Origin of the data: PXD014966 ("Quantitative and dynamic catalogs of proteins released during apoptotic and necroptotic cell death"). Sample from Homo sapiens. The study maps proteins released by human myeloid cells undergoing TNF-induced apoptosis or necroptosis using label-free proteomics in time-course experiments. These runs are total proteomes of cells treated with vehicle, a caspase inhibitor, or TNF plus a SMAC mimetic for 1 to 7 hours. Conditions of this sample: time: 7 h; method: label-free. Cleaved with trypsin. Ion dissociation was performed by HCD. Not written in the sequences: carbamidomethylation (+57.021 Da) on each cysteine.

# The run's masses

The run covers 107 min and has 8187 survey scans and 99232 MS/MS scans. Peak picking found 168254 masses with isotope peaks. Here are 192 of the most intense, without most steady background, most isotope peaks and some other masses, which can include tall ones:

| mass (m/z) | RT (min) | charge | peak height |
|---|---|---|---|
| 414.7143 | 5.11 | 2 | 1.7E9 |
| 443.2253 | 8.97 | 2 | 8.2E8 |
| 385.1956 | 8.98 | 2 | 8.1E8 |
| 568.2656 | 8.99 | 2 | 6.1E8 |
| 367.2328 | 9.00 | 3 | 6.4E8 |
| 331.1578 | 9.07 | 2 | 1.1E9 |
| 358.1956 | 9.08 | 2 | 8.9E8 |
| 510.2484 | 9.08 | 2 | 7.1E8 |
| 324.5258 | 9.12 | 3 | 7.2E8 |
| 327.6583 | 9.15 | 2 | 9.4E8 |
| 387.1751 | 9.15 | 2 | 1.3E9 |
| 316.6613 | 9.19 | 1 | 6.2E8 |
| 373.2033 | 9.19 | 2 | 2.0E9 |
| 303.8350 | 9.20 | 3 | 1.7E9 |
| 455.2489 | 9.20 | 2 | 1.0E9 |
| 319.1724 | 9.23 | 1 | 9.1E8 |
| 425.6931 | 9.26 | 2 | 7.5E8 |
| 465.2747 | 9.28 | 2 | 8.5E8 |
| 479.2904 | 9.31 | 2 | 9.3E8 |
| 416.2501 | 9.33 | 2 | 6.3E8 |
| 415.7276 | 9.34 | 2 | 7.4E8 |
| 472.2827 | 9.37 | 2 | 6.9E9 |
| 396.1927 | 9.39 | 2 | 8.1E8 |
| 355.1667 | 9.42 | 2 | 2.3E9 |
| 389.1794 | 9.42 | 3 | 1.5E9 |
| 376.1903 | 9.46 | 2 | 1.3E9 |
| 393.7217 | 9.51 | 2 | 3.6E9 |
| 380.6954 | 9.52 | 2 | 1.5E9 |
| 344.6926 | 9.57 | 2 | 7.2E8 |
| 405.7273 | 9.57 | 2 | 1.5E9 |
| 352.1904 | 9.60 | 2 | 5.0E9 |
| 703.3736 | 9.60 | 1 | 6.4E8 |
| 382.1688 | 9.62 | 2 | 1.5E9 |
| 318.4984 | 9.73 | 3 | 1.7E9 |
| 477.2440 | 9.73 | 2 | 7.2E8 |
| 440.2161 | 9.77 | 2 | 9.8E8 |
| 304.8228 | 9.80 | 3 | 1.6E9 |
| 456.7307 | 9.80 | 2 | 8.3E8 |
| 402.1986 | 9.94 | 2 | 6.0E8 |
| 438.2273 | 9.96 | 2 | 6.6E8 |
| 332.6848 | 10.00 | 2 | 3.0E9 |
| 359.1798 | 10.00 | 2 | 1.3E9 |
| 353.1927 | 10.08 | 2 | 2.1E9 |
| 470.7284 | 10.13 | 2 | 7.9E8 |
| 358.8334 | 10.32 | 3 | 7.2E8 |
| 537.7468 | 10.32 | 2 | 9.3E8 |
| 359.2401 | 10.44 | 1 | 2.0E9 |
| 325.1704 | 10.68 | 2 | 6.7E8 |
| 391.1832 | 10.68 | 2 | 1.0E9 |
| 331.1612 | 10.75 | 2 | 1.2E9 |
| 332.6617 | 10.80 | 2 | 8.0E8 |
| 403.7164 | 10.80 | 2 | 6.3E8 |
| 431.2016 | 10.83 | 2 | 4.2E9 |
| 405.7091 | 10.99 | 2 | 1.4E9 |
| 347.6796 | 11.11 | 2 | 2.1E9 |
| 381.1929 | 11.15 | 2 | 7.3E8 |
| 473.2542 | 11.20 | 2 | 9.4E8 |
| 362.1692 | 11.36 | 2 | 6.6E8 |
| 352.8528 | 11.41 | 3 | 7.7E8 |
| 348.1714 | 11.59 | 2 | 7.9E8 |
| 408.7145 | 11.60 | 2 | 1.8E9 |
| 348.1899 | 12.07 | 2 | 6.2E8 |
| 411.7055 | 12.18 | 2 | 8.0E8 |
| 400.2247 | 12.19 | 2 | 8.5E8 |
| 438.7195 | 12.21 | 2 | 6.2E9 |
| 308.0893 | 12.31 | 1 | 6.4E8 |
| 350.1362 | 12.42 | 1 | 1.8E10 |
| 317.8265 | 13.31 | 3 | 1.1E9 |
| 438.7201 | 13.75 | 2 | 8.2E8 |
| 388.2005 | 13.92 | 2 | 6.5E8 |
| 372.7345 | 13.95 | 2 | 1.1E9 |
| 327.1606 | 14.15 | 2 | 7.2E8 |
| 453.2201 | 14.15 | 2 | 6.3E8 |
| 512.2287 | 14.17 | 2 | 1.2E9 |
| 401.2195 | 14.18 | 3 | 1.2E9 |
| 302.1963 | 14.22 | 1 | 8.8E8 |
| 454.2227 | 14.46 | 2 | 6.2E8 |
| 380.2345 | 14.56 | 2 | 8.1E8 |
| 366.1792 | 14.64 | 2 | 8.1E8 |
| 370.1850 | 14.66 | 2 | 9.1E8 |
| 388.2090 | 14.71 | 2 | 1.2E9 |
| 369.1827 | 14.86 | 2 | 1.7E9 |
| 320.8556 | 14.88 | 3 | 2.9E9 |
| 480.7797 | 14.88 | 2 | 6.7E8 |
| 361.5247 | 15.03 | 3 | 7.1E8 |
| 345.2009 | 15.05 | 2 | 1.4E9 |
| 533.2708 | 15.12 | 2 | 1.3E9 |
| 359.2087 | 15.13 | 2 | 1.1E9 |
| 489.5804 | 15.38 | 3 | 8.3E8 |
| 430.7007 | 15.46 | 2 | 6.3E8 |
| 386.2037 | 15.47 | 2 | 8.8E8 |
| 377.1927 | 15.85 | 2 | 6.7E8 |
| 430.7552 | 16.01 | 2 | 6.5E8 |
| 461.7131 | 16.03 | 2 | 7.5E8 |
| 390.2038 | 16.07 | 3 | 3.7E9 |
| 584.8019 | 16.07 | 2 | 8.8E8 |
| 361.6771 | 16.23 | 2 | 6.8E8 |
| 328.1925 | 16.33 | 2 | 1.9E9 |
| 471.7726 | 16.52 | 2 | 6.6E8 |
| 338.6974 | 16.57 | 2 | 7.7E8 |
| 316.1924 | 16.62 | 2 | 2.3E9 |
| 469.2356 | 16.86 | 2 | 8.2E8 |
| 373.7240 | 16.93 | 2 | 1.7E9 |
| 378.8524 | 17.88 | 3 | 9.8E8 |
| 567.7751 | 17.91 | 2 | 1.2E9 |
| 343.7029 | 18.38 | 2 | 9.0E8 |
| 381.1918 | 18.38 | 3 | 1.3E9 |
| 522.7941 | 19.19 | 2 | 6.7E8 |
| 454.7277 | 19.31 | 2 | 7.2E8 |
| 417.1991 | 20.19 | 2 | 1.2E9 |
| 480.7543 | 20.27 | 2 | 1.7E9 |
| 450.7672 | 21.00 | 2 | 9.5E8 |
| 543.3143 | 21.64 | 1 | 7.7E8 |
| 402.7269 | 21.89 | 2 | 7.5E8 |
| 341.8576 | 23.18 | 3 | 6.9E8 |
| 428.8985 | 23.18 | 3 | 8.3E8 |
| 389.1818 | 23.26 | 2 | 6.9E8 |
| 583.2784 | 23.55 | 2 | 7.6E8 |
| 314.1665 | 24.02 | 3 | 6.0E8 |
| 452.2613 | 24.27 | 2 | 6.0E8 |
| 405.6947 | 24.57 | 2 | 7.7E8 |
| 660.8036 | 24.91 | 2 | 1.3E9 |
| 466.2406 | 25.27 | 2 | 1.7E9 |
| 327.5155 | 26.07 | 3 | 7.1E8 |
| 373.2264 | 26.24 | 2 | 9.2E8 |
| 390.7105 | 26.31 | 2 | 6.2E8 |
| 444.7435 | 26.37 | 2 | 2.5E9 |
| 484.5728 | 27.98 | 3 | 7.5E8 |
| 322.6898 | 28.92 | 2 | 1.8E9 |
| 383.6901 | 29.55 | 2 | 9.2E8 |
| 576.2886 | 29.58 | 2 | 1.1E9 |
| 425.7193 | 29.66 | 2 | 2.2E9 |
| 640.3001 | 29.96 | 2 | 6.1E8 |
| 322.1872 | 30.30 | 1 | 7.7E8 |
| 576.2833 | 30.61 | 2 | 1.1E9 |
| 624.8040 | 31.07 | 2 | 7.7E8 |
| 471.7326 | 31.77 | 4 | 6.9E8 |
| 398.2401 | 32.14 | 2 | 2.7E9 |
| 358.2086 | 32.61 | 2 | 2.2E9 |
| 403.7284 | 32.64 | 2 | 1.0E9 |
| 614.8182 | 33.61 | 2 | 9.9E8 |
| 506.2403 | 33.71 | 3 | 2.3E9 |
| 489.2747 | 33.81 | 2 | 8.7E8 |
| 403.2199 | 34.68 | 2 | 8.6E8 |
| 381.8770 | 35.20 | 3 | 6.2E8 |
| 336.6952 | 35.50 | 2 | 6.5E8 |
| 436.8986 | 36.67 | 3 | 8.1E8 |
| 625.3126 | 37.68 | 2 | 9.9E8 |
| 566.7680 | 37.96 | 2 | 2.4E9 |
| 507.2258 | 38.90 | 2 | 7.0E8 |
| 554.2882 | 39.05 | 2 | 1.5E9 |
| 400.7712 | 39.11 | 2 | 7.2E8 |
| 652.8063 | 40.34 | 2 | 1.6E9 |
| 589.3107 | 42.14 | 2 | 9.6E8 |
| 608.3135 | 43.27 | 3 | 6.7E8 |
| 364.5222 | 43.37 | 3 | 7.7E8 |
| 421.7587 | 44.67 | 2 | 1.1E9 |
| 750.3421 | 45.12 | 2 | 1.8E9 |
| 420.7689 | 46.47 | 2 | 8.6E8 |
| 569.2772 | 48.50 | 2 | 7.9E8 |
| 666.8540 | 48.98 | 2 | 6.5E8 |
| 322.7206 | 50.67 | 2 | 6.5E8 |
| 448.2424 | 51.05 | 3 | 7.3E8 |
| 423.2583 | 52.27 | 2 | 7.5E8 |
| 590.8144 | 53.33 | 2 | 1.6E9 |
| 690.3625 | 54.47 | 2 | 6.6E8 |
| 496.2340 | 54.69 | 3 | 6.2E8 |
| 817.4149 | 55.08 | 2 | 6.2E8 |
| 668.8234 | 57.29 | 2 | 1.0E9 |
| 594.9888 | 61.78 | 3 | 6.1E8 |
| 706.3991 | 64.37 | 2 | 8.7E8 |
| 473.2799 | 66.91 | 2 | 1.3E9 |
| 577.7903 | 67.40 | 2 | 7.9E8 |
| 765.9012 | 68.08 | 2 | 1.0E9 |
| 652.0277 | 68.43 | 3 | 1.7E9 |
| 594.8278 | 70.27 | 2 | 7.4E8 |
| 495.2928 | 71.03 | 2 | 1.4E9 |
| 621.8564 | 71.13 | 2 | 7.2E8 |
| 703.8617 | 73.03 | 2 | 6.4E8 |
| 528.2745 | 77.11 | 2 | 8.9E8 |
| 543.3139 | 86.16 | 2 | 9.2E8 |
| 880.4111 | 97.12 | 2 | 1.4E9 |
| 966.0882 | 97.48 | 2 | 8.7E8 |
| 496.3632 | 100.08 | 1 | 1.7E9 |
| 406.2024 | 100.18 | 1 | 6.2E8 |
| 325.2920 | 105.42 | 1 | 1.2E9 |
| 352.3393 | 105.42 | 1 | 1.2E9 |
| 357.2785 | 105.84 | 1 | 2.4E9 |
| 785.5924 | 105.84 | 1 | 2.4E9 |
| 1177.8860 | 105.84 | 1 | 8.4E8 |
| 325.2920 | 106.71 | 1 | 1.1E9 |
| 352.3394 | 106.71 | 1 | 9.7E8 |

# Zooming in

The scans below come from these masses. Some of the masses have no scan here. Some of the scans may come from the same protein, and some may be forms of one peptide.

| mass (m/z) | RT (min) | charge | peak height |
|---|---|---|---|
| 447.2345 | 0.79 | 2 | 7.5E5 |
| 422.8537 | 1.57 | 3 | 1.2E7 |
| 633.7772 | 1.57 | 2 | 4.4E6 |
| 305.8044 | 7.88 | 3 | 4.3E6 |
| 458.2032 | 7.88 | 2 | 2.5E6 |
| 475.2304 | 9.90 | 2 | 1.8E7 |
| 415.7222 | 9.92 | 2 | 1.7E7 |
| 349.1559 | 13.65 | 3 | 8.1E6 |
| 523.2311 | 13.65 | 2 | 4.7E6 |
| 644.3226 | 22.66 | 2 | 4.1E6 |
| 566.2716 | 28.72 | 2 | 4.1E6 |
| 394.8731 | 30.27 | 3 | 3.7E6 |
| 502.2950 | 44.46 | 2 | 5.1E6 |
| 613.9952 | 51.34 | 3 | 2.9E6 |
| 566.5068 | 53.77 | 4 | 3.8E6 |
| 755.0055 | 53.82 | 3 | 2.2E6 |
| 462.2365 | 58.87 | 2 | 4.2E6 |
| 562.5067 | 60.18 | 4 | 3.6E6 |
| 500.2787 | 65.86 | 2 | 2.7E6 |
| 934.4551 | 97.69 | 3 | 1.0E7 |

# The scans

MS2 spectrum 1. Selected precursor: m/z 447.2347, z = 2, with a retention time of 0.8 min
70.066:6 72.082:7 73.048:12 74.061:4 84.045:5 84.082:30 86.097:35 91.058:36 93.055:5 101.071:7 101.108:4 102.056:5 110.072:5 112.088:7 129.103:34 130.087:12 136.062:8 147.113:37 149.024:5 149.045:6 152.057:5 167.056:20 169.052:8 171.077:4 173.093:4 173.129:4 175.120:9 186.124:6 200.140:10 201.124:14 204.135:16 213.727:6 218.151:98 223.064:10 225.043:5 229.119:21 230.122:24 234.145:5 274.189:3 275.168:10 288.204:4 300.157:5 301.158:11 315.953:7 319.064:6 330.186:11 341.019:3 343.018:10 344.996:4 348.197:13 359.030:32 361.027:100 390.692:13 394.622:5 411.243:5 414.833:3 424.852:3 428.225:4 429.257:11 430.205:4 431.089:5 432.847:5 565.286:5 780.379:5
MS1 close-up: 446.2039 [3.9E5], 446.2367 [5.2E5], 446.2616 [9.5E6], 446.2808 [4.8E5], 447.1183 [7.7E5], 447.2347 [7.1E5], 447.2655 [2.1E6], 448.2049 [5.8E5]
Assigned peaks: 84.045 Imm-Q-17, 84.082 Imm-K-17, 86.097 Imm-L/I, 101.071 Imm-Q, 101.108 Imm-K, 110.072 Imm-H, 129.103 y1-18, 130.087 y1-17, 147.113 y1, 173.129 a2, 186.124 y2-18, 201.124 b2, 204.135 y2, 390.692 y7^2+, 428.225 y4, 565.286 y5, 780.379 y7
Putative peptide: ISQHSHGK (99%)
Source protein: Pre-mRNA cleavage complex 2 protein Pcf11 (PCF11, O94913)

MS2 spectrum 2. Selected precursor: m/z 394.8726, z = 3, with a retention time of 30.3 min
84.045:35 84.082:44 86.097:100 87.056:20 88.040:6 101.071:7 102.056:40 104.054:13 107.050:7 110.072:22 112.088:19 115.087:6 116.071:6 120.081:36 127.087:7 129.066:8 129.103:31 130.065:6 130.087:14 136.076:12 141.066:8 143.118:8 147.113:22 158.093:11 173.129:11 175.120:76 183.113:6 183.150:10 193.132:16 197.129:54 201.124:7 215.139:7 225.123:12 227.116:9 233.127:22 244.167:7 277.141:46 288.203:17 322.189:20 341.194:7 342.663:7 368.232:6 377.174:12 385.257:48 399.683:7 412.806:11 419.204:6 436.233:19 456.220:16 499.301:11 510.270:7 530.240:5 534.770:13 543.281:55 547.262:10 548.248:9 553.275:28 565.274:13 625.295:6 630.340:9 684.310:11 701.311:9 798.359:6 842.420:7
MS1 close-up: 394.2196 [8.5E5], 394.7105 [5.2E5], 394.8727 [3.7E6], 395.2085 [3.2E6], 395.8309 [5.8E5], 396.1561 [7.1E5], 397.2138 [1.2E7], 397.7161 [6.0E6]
Assigned peaks: 86.097 Imm-L/I, 87.056 Imm-N, 88.040 Imm-D, 104.054 Imm-M, 112.088 Imm-R-17, 158.093 y1-17, 175.120 y1, 193.132 y3^2+, 277.141 b5^2+, 288.203 y2, 341.194 b3, 342.663 b6^2+, 368.232 y3-17, 385.257 y3, 399.683 b7^2+, 456.220 int(SRPD), 499.301 y4, 534.770 y9-17^2+, 543.281 y9^2+, 553.275 b5, 630.340 y5, 684.310 b6, 798.359 b7, 842.420 y7
Putative peptide: PSRPDMNPIR (99%)
Source protein: Cap-specific mRNA (nucleoside-2'-O-)-methyltransferase 1 (CMTR1, Q8N1G2)

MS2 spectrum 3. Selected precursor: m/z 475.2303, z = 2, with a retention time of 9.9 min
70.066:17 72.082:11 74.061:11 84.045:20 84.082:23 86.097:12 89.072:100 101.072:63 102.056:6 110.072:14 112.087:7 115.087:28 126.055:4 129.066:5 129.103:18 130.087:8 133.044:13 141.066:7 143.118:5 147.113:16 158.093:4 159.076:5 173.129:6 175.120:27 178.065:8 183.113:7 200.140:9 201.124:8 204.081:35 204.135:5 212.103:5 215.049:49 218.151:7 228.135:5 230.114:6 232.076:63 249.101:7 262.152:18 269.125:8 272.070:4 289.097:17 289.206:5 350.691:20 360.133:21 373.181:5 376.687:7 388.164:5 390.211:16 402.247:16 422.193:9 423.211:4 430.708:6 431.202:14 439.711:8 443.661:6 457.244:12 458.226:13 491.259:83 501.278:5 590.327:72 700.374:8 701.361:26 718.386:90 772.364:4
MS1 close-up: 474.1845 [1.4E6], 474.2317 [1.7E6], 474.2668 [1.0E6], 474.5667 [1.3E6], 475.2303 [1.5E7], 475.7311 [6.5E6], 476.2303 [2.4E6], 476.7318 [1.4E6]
Assigned peaks: 72.082 Imm-V, 74.061 Imm-T, 84.045 Imm-Q-17, 101.072 Imm-Q, 112.087 Imm-R-17, 133.044 Imm-C(cam), 158.093 y1-17, 173.129 int(VT-28), 175.120 y1, 183.113 int(VT-18), 200.140 int(QV-28), 201.124 int(VT), 204.081 a2, 212.103 int(TQ-18), 228.135 int(QV), 230.114 int(TQ), 232.076 b2, 262.152 y2, 289.097 int(CQ), 350.691 y6-18^2+, 360.133 b3, 373.181 y3-17, 388.164 int(CQV), 390.211 y3, 430.708 y7-18^2+, 431.202 y7-17^2+, 439.711 y7^2+, 457.244 int(QVTQ), 491.259 y4, 590.327 y5, 700.374 y6-18, 701.361 y6-17, 718.386 y6
Putative peptide: ACQVTQSR (99%)
Source protein: Dr1-associated corepressor (DRAP1, Q14919)

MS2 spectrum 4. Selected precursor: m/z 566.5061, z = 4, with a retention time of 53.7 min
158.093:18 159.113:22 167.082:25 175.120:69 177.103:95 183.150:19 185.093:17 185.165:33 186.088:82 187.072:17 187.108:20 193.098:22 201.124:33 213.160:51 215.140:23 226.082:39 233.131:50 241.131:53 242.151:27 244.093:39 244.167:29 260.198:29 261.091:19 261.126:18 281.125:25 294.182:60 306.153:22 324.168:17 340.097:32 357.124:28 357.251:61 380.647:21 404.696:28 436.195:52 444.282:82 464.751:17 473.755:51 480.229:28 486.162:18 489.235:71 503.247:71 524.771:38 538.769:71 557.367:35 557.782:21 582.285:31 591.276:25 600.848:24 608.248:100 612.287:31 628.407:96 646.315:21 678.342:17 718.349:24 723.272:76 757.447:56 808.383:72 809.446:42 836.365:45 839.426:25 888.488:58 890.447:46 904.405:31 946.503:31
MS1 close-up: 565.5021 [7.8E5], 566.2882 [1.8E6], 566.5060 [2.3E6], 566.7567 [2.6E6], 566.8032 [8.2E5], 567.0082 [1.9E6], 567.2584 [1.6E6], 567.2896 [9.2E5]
Assigned peaks: 158.093 y1-17, 175.120 y1, 177.103 a2, 436.195 y3, 591.276 b11^2+, 608.248 y5, 723.272 y6, 836.365 y7
Putative peptide: GFPYGHLHASNVM(ox)LDGDTCR (90%)
Source protein: PX domain-containing protein kinase-like protein (PXK, Q7Z7A4)

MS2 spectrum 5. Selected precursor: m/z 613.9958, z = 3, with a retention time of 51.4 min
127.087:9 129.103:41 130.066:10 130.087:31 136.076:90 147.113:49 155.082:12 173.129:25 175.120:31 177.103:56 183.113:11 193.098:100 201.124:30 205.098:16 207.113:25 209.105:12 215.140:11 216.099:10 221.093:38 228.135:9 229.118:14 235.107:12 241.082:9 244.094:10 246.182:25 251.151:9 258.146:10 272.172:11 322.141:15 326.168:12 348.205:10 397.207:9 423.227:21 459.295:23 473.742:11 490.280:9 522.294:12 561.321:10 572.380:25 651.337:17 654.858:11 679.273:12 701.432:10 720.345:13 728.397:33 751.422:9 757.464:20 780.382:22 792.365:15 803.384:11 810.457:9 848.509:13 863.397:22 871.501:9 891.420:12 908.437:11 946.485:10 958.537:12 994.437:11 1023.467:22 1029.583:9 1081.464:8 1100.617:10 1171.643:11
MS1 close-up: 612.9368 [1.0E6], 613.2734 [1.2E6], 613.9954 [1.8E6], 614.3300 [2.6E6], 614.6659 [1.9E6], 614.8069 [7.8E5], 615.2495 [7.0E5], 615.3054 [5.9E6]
Assigned peaks: 129.103 y1-18, 130.087 y1-17, 136.076 Imm-Y, 147.113 y1, 173.129 y3^2+, 193.098 a2, 209.105 int(HA), 221.093 b2, 228.135 int(IN), 246.182 y2, 251.151 int(LH), 322.141 b3, 326.168 b6-18^2+, 348.205 int(PLH), 397.207 b8-18^2+, 459.295 y4, 490.280 int(PLHAA), 561.321 int(PLHAAA), 572.380 y5, 651.337 b6-18, 654.858 y13^2+, 751.422 y15-17^2+, 757.464 y7, 810.457 y16^2+, 871.501 y8, 958.537 y9, 1029.583 y10, 1100.617 y11, 1171.643 y12
Putative peptide: GYTPLHAAASNGQINVVK (99%)
Source protein: Serine/threonine-protein phosphatase 6 regulatory ankyrin repeat subunit B (ANKRD44, Q8N8A2)

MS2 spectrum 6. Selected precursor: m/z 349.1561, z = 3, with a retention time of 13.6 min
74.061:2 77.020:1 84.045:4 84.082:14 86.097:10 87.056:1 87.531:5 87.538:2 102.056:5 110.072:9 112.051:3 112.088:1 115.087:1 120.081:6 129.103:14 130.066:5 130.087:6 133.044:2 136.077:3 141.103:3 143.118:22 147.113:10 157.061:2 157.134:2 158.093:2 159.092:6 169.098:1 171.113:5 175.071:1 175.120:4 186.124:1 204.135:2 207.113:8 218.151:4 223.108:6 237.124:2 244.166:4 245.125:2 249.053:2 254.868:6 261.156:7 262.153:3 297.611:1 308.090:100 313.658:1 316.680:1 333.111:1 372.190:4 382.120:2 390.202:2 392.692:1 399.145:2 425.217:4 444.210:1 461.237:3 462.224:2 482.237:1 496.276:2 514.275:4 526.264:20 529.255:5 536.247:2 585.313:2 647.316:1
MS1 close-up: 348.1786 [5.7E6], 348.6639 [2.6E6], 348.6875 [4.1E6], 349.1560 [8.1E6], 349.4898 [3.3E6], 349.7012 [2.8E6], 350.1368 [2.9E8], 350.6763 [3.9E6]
Assigned peaks: 74.061 y1^2+, 84.045 Imm-E-18, 84.082 Imm-K-17, 102.056 Imm-E, 110.072 Imm-H, 129.103 y1-18, 130.087 y1-17, 133.044 a1, 147.113 y1, 159.092 Imm-W, 186.124 y2-18, 204.135 y2, 261.156 y3, 372.190 y4-18, 390.202 y4, 392.692 y7^2+, 399.145 b3, 444.210 y5-17, 461.237 y5, 647.316 y6
Putative peptide: CTHWAEGGK (99%)
Source protein: C-1-tetrahydrofolate synthase, cytoplasmic (MTHFD1, P11586)

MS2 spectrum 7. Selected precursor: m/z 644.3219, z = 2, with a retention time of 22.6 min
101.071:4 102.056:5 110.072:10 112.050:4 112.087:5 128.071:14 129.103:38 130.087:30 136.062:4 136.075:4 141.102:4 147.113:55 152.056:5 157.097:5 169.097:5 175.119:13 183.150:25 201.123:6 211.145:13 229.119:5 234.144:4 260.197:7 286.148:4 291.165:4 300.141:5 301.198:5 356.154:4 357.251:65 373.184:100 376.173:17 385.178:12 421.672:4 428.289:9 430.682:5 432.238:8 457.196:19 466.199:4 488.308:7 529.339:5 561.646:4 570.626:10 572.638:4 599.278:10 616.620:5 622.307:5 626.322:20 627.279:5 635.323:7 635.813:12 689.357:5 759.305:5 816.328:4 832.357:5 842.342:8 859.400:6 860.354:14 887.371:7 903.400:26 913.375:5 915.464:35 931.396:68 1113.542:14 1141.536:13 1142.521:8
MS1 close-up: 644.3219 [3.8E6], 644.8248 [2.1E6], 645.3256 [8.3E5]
Assigned peaks: 102.056 Imm-E, 112.087 Imm-R-17, 129.103 y1-18, 130.087 y1-17, 141.102 int(AP-28), 147.113 y1, 169.097 int(AP), 183.150 int(PI-28), 211.145 int(PI), 260.197 y2, 300.141 b5^2+, 356.154 b3-17, 357.251 y3, 373.184 b3, 421.672 b7-18^2+, 428.289 y4, 430.682 b7^2+, 457.196 b8-18^2+, 466.199 b8^2+, 529.339 y5, 599.278 b5, 635.323 prec-18^2+, 635.813 prec-17^2+, 689.357 y6, 759.305 b6, 832.357 a7, 842.342 b7-18, 860.354 b7, 903.400 a8, 913.375 b8-18, 915.464 y8, 931.396 b8, 1113.542 y10-18, 1141.536 b10
Putative peptide: RTDPECTAPIK (99%)
Source protein: Cap-specific mRNA (nucleoside-2'-O-)-methyltransferase 1 (CMTR1, Q8N1G2)

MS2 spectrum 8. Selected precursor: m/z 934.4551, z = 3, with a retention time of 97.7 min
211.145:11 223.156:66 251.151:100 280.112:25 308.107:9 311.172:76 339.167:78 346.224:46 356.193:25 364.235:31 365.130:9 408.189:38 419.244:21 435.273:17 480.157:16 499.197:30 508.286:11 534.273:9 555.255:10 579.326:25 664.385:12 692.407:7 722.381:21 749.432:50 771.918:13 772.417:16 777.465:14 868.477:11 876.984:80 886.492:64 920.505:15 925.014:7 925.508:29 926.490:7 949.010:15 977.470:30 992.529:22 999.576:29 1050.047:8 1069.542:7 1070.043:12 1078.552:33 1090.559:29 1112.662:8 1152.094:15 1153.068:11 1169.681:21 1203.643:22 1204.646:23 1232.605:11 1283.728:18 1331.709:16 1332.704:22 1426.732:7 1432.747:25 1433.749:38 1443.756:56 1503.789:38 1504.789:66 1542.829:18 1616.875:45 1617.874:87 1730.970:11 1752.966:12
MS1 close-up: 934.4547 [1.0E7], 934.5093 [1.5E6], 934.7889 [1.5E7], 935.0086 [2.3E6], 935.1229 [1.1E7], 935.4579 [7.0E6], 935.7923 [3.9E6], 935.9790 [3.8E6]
Assigned peaks: 311.172 a4, 339.167 b4, 364.235 int(LIH), 365.130 int(CFG), 480.157 int(CFGD), 499.197 b5, 508.286 y4, 579.326 y5, 692.407 y6, 722.381 y13^2+, 749.432 y7, 771.918 y14^2+, 772.417 y14^2+ 13C, 868.477 y8-18, 876.984 y16^2+, 886.492 y8, 920.505 y17^2+, 949.010 y18^2+, 992.529 y19^2+, 999.576 y9, 1050.047 y20^2+, 1069.542 y21-18^2+, 1070.043 y21-17^2+, 1078.552 y21^2+, 1112.662 y10, 1152.094 y22^2+, 1169.681 y11, 1283.728 y12, 1426.732 y13-17, 1443.756 y13, 1542.829 y14, 1752.966 y16
Putative peptide: (pyro)-QAGVCFGDSGSPLVCNGLIHGIASFVR (99%)
Source protein: Neutrophil elastase (ELANE, P08246)

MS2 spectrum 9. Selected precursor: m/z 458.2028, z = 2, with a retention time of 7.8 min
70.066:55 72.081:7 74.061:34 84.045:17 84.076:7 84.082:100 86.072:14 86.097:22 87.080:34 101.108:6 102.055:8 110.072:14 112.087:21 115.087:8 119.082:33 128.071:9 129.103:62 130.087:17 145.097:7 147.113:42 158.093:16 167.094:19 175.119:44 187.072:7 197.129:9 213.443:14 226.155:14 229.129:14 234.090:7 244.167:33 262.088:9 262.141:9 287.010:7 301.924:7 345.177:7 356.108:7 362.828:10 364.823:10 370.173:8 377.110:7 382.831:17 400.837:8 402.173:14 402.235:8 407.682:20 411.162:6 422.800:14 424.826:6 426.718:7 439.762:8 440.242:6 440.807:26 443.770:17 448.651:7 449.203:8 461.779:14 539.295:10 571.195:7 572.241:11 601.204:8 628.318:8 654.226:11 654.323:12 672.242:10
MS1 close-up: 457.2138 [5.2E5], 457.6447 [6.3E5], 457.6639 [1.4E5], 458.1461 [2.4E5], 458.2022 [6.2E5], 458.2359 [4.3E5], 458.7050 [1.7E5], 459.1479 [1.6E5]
Assigned peaks: 70.066 Imm-P, 74.061 a1, 84.082 Imm-K-17, 101.108 Imm-K, 110.072 Imm-H, 129.103 y1-18, 130.087 y1-17, 147.113 y1, 226.155 y2-18, 234.090 a2, 244.167 y2, 262.088 b2, 377.110 b3, 402.235 y4, 407.682 y7^2+, 411.162 int(DHSA), 449.203 prec-18^2+, 539.295 y5, 601.204 b5, 654.226 b6-18, 654.323 y6, 672.242 b6
Putative peptide: TCDHSAPK (99%)
Source protein: PX domain-containing protein kinase-like protein (PXK, Q7Z7A4)

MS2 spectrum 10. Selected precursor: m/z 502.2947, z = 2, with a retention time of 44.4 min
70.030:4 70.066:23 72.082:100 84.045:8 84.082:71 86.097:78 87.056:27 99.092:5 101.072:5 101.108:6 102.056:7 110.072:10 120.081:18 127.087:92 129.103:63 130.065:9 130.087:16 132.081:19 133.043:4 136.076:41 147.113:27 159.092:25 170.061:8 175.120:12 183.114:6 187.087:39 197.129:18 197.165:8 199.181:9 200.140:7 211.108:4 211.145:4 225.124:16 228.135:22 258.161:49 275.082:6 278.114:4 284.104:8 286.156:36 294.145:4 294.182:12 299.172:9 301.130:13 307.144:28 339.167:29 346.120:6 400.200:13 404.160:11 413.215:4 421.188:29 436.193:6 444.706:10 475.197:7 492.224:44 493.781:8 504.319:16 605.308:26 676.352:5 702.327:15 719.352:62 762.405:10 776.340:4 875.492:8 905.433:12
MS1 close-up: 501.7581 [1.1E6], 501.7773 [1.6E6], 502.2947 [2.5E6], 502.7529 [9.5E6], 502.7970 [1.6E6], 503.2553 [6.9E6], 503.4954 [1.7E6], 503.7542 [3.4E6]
Assigned peaks: 70.066 Imm-P, 84.045 Imm-E-18, 84.082 Imm-K-17, 86.097 Imm-L/I, 101.108 a1, 102.056 Imm-E, 120.081 Imm-F, 129.103 y1-18, 130.087 y1-17, 147.113 y1, 294.182 y2, 493.781 prec-17^2+, 504.319 y4, 762.405 y6, 875.492 y7
Putative peptide: KIEEPLFK (99%)
Source protein: Serine/threonine-protein phosphatase 2A 56 kDa regulatory subunit alpha isoform (PPP2R5A, Q15172)
Likely also present: VWNLANCK [z=2] - 286.156 b2, 307.144 y2, 400.200 b3, 421.188 y3, 492.224 y4, 605.308 y5, 719.352 y6, 905.433 y7

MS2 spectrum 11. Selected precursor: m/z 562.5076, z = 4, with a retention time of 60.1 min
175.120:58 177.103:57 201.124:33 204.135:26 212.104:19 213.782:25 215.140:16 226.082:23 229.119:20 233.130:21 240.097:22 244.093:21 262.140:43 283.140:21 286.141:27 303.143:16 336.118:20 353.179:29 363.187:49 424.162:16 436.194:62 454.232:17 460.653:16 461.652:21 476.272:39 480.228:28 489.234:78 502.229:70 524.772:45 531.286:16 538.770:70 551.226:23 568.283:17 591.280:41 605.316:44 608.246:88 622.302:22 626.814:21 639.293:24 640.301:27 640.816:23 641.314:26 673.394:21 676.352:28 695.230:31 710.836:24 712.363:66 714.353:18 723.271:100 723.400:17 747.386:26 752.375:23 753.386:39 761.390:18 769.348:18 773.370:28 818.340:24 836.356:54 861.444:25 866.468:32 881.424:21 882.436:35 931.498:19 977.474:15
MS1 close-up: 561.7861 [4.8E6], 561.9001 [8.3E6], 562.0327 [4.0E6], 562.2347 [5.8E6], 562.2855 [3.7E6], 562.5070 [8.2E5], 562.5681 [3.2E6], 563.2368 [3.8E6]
Relative to scan 4, the neutral mass is about 15.99 Da lighter. Shared peaks include that scan's b11^2+, y1, y3, y5, y6 and y7.
Assigned peaks: 175.120 y1, 177.103 a2, 286.141 int(LDG), 436.194 y3, 551.226 y4, 591.280 b11^2+, 608.246 y5, 640.816 b12^2+, 641.314 b12^2+ 13C, 723.271 y6, 818.340 y7-18, 836.356 y7
Putative peptide: GFPYGHLHASNVMLDGDTCR (90%)
Source protein: PX domain-containing protein kinase-like protein (PXK, Q7Z7A4)

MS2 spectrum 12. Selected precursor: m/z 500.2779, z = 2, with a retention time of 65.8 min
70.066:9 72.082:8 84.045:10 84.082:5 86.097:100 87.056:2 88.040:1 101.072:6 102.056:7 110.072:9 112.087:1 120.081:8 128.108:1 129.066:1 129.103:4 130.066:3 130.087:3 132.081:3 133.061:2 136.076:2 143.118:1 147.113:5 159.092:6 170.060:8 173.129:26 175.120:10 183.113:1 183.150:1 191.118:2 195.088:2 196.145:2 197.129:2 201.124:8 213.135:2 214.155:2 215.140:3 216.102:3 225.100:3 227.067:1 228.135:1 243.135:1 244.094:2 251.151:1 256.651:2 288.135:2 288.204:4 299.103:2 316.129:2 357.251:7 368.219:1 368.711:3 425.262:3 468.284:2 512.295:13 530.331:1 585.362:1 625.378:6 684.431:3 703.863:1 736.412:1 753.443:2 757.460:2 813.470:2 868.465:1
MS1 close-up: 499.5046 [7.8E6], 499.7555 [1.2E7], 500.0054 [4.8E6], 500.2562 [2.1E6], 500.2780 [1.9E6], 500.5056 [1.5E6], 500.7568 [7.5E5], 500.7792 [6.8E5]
Assigned peaks: 70.066 Imm-P, 72.082 Imm-V, 84.045 Imm-E-18, 84.082 Imm-K-17, 86.097 Imm-L/I, 102.056 Imm-E, 129.103 y1-18, 130.087 y1-17, 147.113 y1, 159.092 Imm-W, 288.135 a2, 316.129 b2, 357.251 y3, 468.284 y4-18, 585.362 y5, 684.431 y6, 813.470 y7
Putative peptide: WEVVEPLK (99%)
Source protein: PX domain-containing protein kinase-like protein (PXK, Q7Z7A4)
Likely also present: ISIEM(ox)HGTLEDQLSHLR [z=4] - 175.120 y1, 201.124 b2, 288.204 y2, 425.262 y3, 512.295 y4, 625.378 y5, 753.443 y6, 868.465 y7

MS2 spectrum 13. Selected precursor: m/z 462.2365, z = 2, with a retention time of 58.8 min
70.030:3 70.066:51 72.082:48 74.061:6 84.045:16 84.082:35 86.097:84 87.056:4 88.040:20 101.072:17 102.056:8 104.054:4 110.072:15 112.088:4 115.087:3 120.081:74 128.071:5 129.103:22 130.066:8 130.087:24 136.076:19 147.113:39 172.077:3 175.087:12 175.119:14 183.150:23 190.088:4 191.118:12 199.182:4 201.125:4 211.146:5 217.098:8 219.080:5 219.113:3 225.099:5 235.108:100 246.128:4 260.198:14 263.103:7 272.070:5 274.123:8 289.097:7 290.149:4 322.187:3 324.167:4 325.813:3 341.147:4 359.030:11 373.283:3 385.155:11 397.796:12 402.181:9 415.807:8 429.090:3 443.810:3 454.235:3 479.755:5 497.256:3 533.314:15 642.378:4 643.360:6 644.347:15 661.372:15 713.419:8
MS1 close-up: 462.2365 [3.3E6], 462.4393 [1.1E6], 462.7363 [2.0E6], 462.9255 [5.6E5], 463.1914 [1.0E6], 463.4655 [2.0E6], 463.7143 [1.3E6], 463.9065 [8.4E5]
Assigned peaks: 84.045 Imm-Q-17, 84.082 Imm-K-17, 86.097 Imm-L/I, 88.040 a1, 101.072 Imm-Q, 120.081 Imm-F, 129.103 y1-18, 130.087 y1-17, 147.113 y1, 235.108 a2, 246.128 int(CL-28), 260.198 y2, 263.103 b2, 274.123 int(CL), 289.097 int(QC), 373.283 y3, 402.181 int(QCL), 533.314 y4, 644.347 y5-17, 661.372 y5
Putative peptide: DFQCLIK (99%)
Source protein: PX domain-containing protein kinase-like protein (PXK, Q7Z7A4)

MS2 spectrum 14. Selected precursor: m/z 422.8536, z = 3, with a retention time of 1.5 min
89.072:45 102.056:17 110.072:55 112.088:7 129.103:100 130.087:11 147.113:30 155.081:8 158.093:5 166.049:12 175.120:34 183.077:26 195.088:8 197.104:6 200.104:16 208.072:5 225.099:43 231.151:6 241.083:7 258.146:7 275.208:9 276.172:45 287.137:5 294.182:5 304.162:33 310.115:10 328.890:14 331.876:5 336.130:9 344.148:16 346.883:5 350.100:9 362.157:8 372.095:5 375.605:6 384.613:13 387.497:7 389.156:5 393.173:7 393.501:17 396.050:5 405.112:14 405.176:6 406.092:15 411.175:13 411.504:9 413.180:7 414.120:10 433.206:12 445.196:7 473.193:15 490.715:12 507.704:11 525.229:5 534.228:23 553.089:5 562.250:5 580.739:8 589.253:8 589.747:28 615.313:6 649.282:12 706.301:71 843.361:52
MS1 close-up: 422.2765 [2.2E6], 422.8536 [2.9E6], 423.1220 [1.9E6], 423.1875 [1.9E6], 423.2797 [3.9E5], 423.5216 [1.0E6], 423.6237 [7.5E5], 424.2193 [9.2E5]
Assigned peaks: 102.056 Imm-E, 110.072 Imm-H, 112.088 Imm-R-17, 158.093 y1-17, 175.120 y1, 183.077 b2-17, 195.088 int(HG), 197.104 int(SH-28), 200.104 b2, 225.099 int(SH), 287.137 b3, 304.162 y2, 344.148 int(SHH-18), 362.157 int(SHH), 413.180 y7-18^2+, 433.206 y3, 473.193 b9-18^2+, 490.715 y8^2+, 525.229 y9-18^2+, 534.228 y9^2+, 562.250 y4, 589.253 y10-18^2+, 589.747 y10-17^2+, 649.282 y5, 706.301 y6, 843.361 y7
Putative peptide: AQSHHGSEEER (99%)
Source protein: PX domain-containing protein kinase-like protein (PXK, Q7Z7A4)

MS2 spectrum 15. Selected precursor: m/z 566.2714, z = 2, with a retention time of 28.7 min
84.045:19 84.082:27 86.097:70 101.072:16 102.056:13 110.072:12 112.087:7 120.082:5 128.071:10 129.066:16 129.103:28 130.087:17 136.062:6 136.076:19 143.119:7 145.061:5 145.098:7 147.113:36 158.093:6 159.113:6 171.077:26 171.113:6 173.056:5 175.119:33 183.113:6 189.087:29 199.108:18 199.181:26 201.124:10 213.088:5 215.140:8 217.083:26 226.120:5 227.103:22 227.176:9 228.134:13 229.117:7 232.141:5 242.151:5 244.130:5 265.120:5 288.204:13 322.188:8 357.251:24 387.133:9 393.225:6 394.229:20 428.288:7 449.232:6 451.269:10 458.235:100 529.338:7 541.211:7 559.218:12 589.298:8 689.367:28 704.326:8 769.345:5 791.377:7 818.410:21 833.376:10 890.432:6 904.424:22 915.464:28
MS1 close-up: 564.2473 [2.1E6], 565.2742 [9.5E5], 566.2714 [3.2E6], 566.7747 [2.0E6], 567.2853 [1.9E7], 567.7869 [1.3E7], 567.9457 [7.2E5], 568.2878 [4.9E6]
Compared with scan 7, the neutral mass is about 156.10 Da lighter. Shared peaks include that scan's y1, y3, y4, y5, y6 and y8. Shifted by that mass: scan 7's b3 to 217.083 (b2 here).
Assigned peaks: 84.045 Imm-E-18, 84.082 Imm-K-17, 86.097 Imm-L/I, 102.056 Imm-E, 129.103 y1-18, 130.087 y1-17, 147.113 y1, 189.087 a2, 199.108 int(PE-28), 213.088 int(DP), 217.083 b2, 227.103 int(PE), 357.251 y3, 387.133 int(PEC), 428.288 y4, 449.232 y8-18^2+, 458.235 y8^2+, 529.338 y5, 559.218 int(PECTA), 689.367 y6, 818.410 y7, 915.464 y8
Putative peptide: TDPECTAPIK (99%)
Source protein: Cap-specific mRNA (nucleoside-2'-O-)-methyltransferase 1 (CMTR1, Q8N1G2)

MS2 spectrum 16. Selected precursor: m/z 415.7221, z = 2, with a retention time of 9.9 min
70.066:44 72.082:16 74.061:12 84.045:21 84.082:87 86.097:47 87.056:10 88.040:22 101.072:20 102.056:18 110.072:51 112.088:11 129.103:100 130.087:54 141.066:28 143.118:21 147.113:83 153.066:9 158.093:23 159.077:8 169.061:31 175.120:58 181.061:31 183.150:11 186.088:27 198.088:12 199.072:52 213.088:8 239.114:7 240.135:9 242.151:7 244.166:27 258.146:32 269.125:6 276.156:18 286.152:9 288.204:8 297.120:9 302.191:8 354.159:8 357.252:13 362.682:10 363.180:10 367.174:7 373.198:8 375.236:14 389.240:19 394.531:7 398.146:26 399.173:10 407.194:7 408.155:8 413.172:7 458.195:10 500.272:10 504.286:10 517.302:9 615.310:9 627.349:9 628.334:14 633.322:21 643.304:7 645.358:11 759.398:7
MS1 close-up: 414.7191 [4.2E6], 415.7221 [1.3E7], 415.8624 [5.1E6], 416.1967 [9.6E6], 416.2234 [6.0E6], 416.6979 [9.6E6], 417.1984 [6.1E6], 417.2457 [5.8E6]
Assigned peaks: 84.045 Imm-E-18, 84.082 Imm-K-17, 86.097 Imm-L/I, 87.056 Imm-N, 101.072 Imm-Q, 102.056 Imm-E, 129.103 y1-18, 130.087 y1-17, 147.113 y1, 158.093 a2, 169.061 b2-17, 186.088 b2, 258.146 y2-18, 276.156 y2, 286.152 a3, 297.120 b3-17, 389.240 y3, 500.272 y4-17, 517.302 y4, 627.349 y5-18, 628.334 y5-17, 645.358 y5, 759.398 y6
Putative peptide: ANQQLEK (99%)
Source protein: Ras GTPase-activating-like protein IQGAP2 (IQGAP2, Q13576)

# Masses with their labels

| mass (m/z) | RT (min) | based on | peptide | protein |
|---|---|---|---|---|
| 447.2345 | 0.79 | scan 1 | ISQHSHGK | PCF11 |
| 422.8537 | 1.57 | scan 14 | AQSHHGSEEER | PXK |
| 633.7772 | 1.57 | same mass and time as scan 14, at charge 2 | AQSHHGSEEER | PXK |
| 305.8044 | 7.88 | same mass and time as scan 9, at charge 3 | TCDHSAPK | PXK |
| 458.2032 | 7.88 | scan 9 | TCDHSAPK | PXK |
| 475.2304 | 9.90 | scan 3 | ACQVTQSR | DRAP1 |
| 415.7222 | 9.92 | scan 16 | ANQQLEK | IQGAP2 |
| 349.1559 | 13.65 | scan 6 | CTHWAEGGK | MTHFD1 |
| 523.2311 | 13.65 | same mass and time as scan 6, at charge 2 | CTHWAEGGK | MTHFD1 |
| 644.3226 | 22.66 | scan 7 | RTDPECTAPIK | CMTR1 |
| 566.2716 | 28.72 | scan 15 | TDPECTAPIK | CMTR1 |
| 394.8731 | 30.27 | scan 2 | PSRPDMNPIR | CMTR1 |
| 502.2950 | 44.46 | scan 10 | KIEEPLFK | PPP2R5A |
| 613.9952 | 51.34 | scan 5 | GYTPLHAAASNGQINVVK | ANKRD44 |
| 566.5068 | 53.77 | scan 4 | GFPYGHLHASNVM(ox)LDGDTCR | PXK |
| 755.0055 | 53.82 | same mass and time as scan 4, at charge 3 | GFPYGHLHASNVM(ox)LDGDTCR | PXK |
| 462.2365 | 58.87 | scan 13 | DFQCLIK | PXK |
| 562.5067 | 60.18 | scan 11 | GFPYGHLHASNVMLDGDTCR | PXK |
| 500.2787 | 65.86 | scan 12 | WEVVEPLK | PXK |
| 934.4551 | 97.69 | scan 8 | (pyro)-QAGVCFGDSGSPLVCNGLIHGIASFVR | ELANE |

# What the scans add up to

- Scans 2, 7 and 15: 3 peptides of Cap-specific mRNA (nucleoside-2'-O-)-methyltransferase 1 (CMTR1, Q8N1G2). These scans cover residues 4-14 and 693-702 of its 835 residues.
- Scans 4, 9, 11, 12, 13 and 14: 5 peptides of PX domain-containing protein kinase-like protein (PXK, Q7Z7A4). These scans cover residues 146-153, 193-199, 283-302, 446-456 and 569-576 of its 578 residues.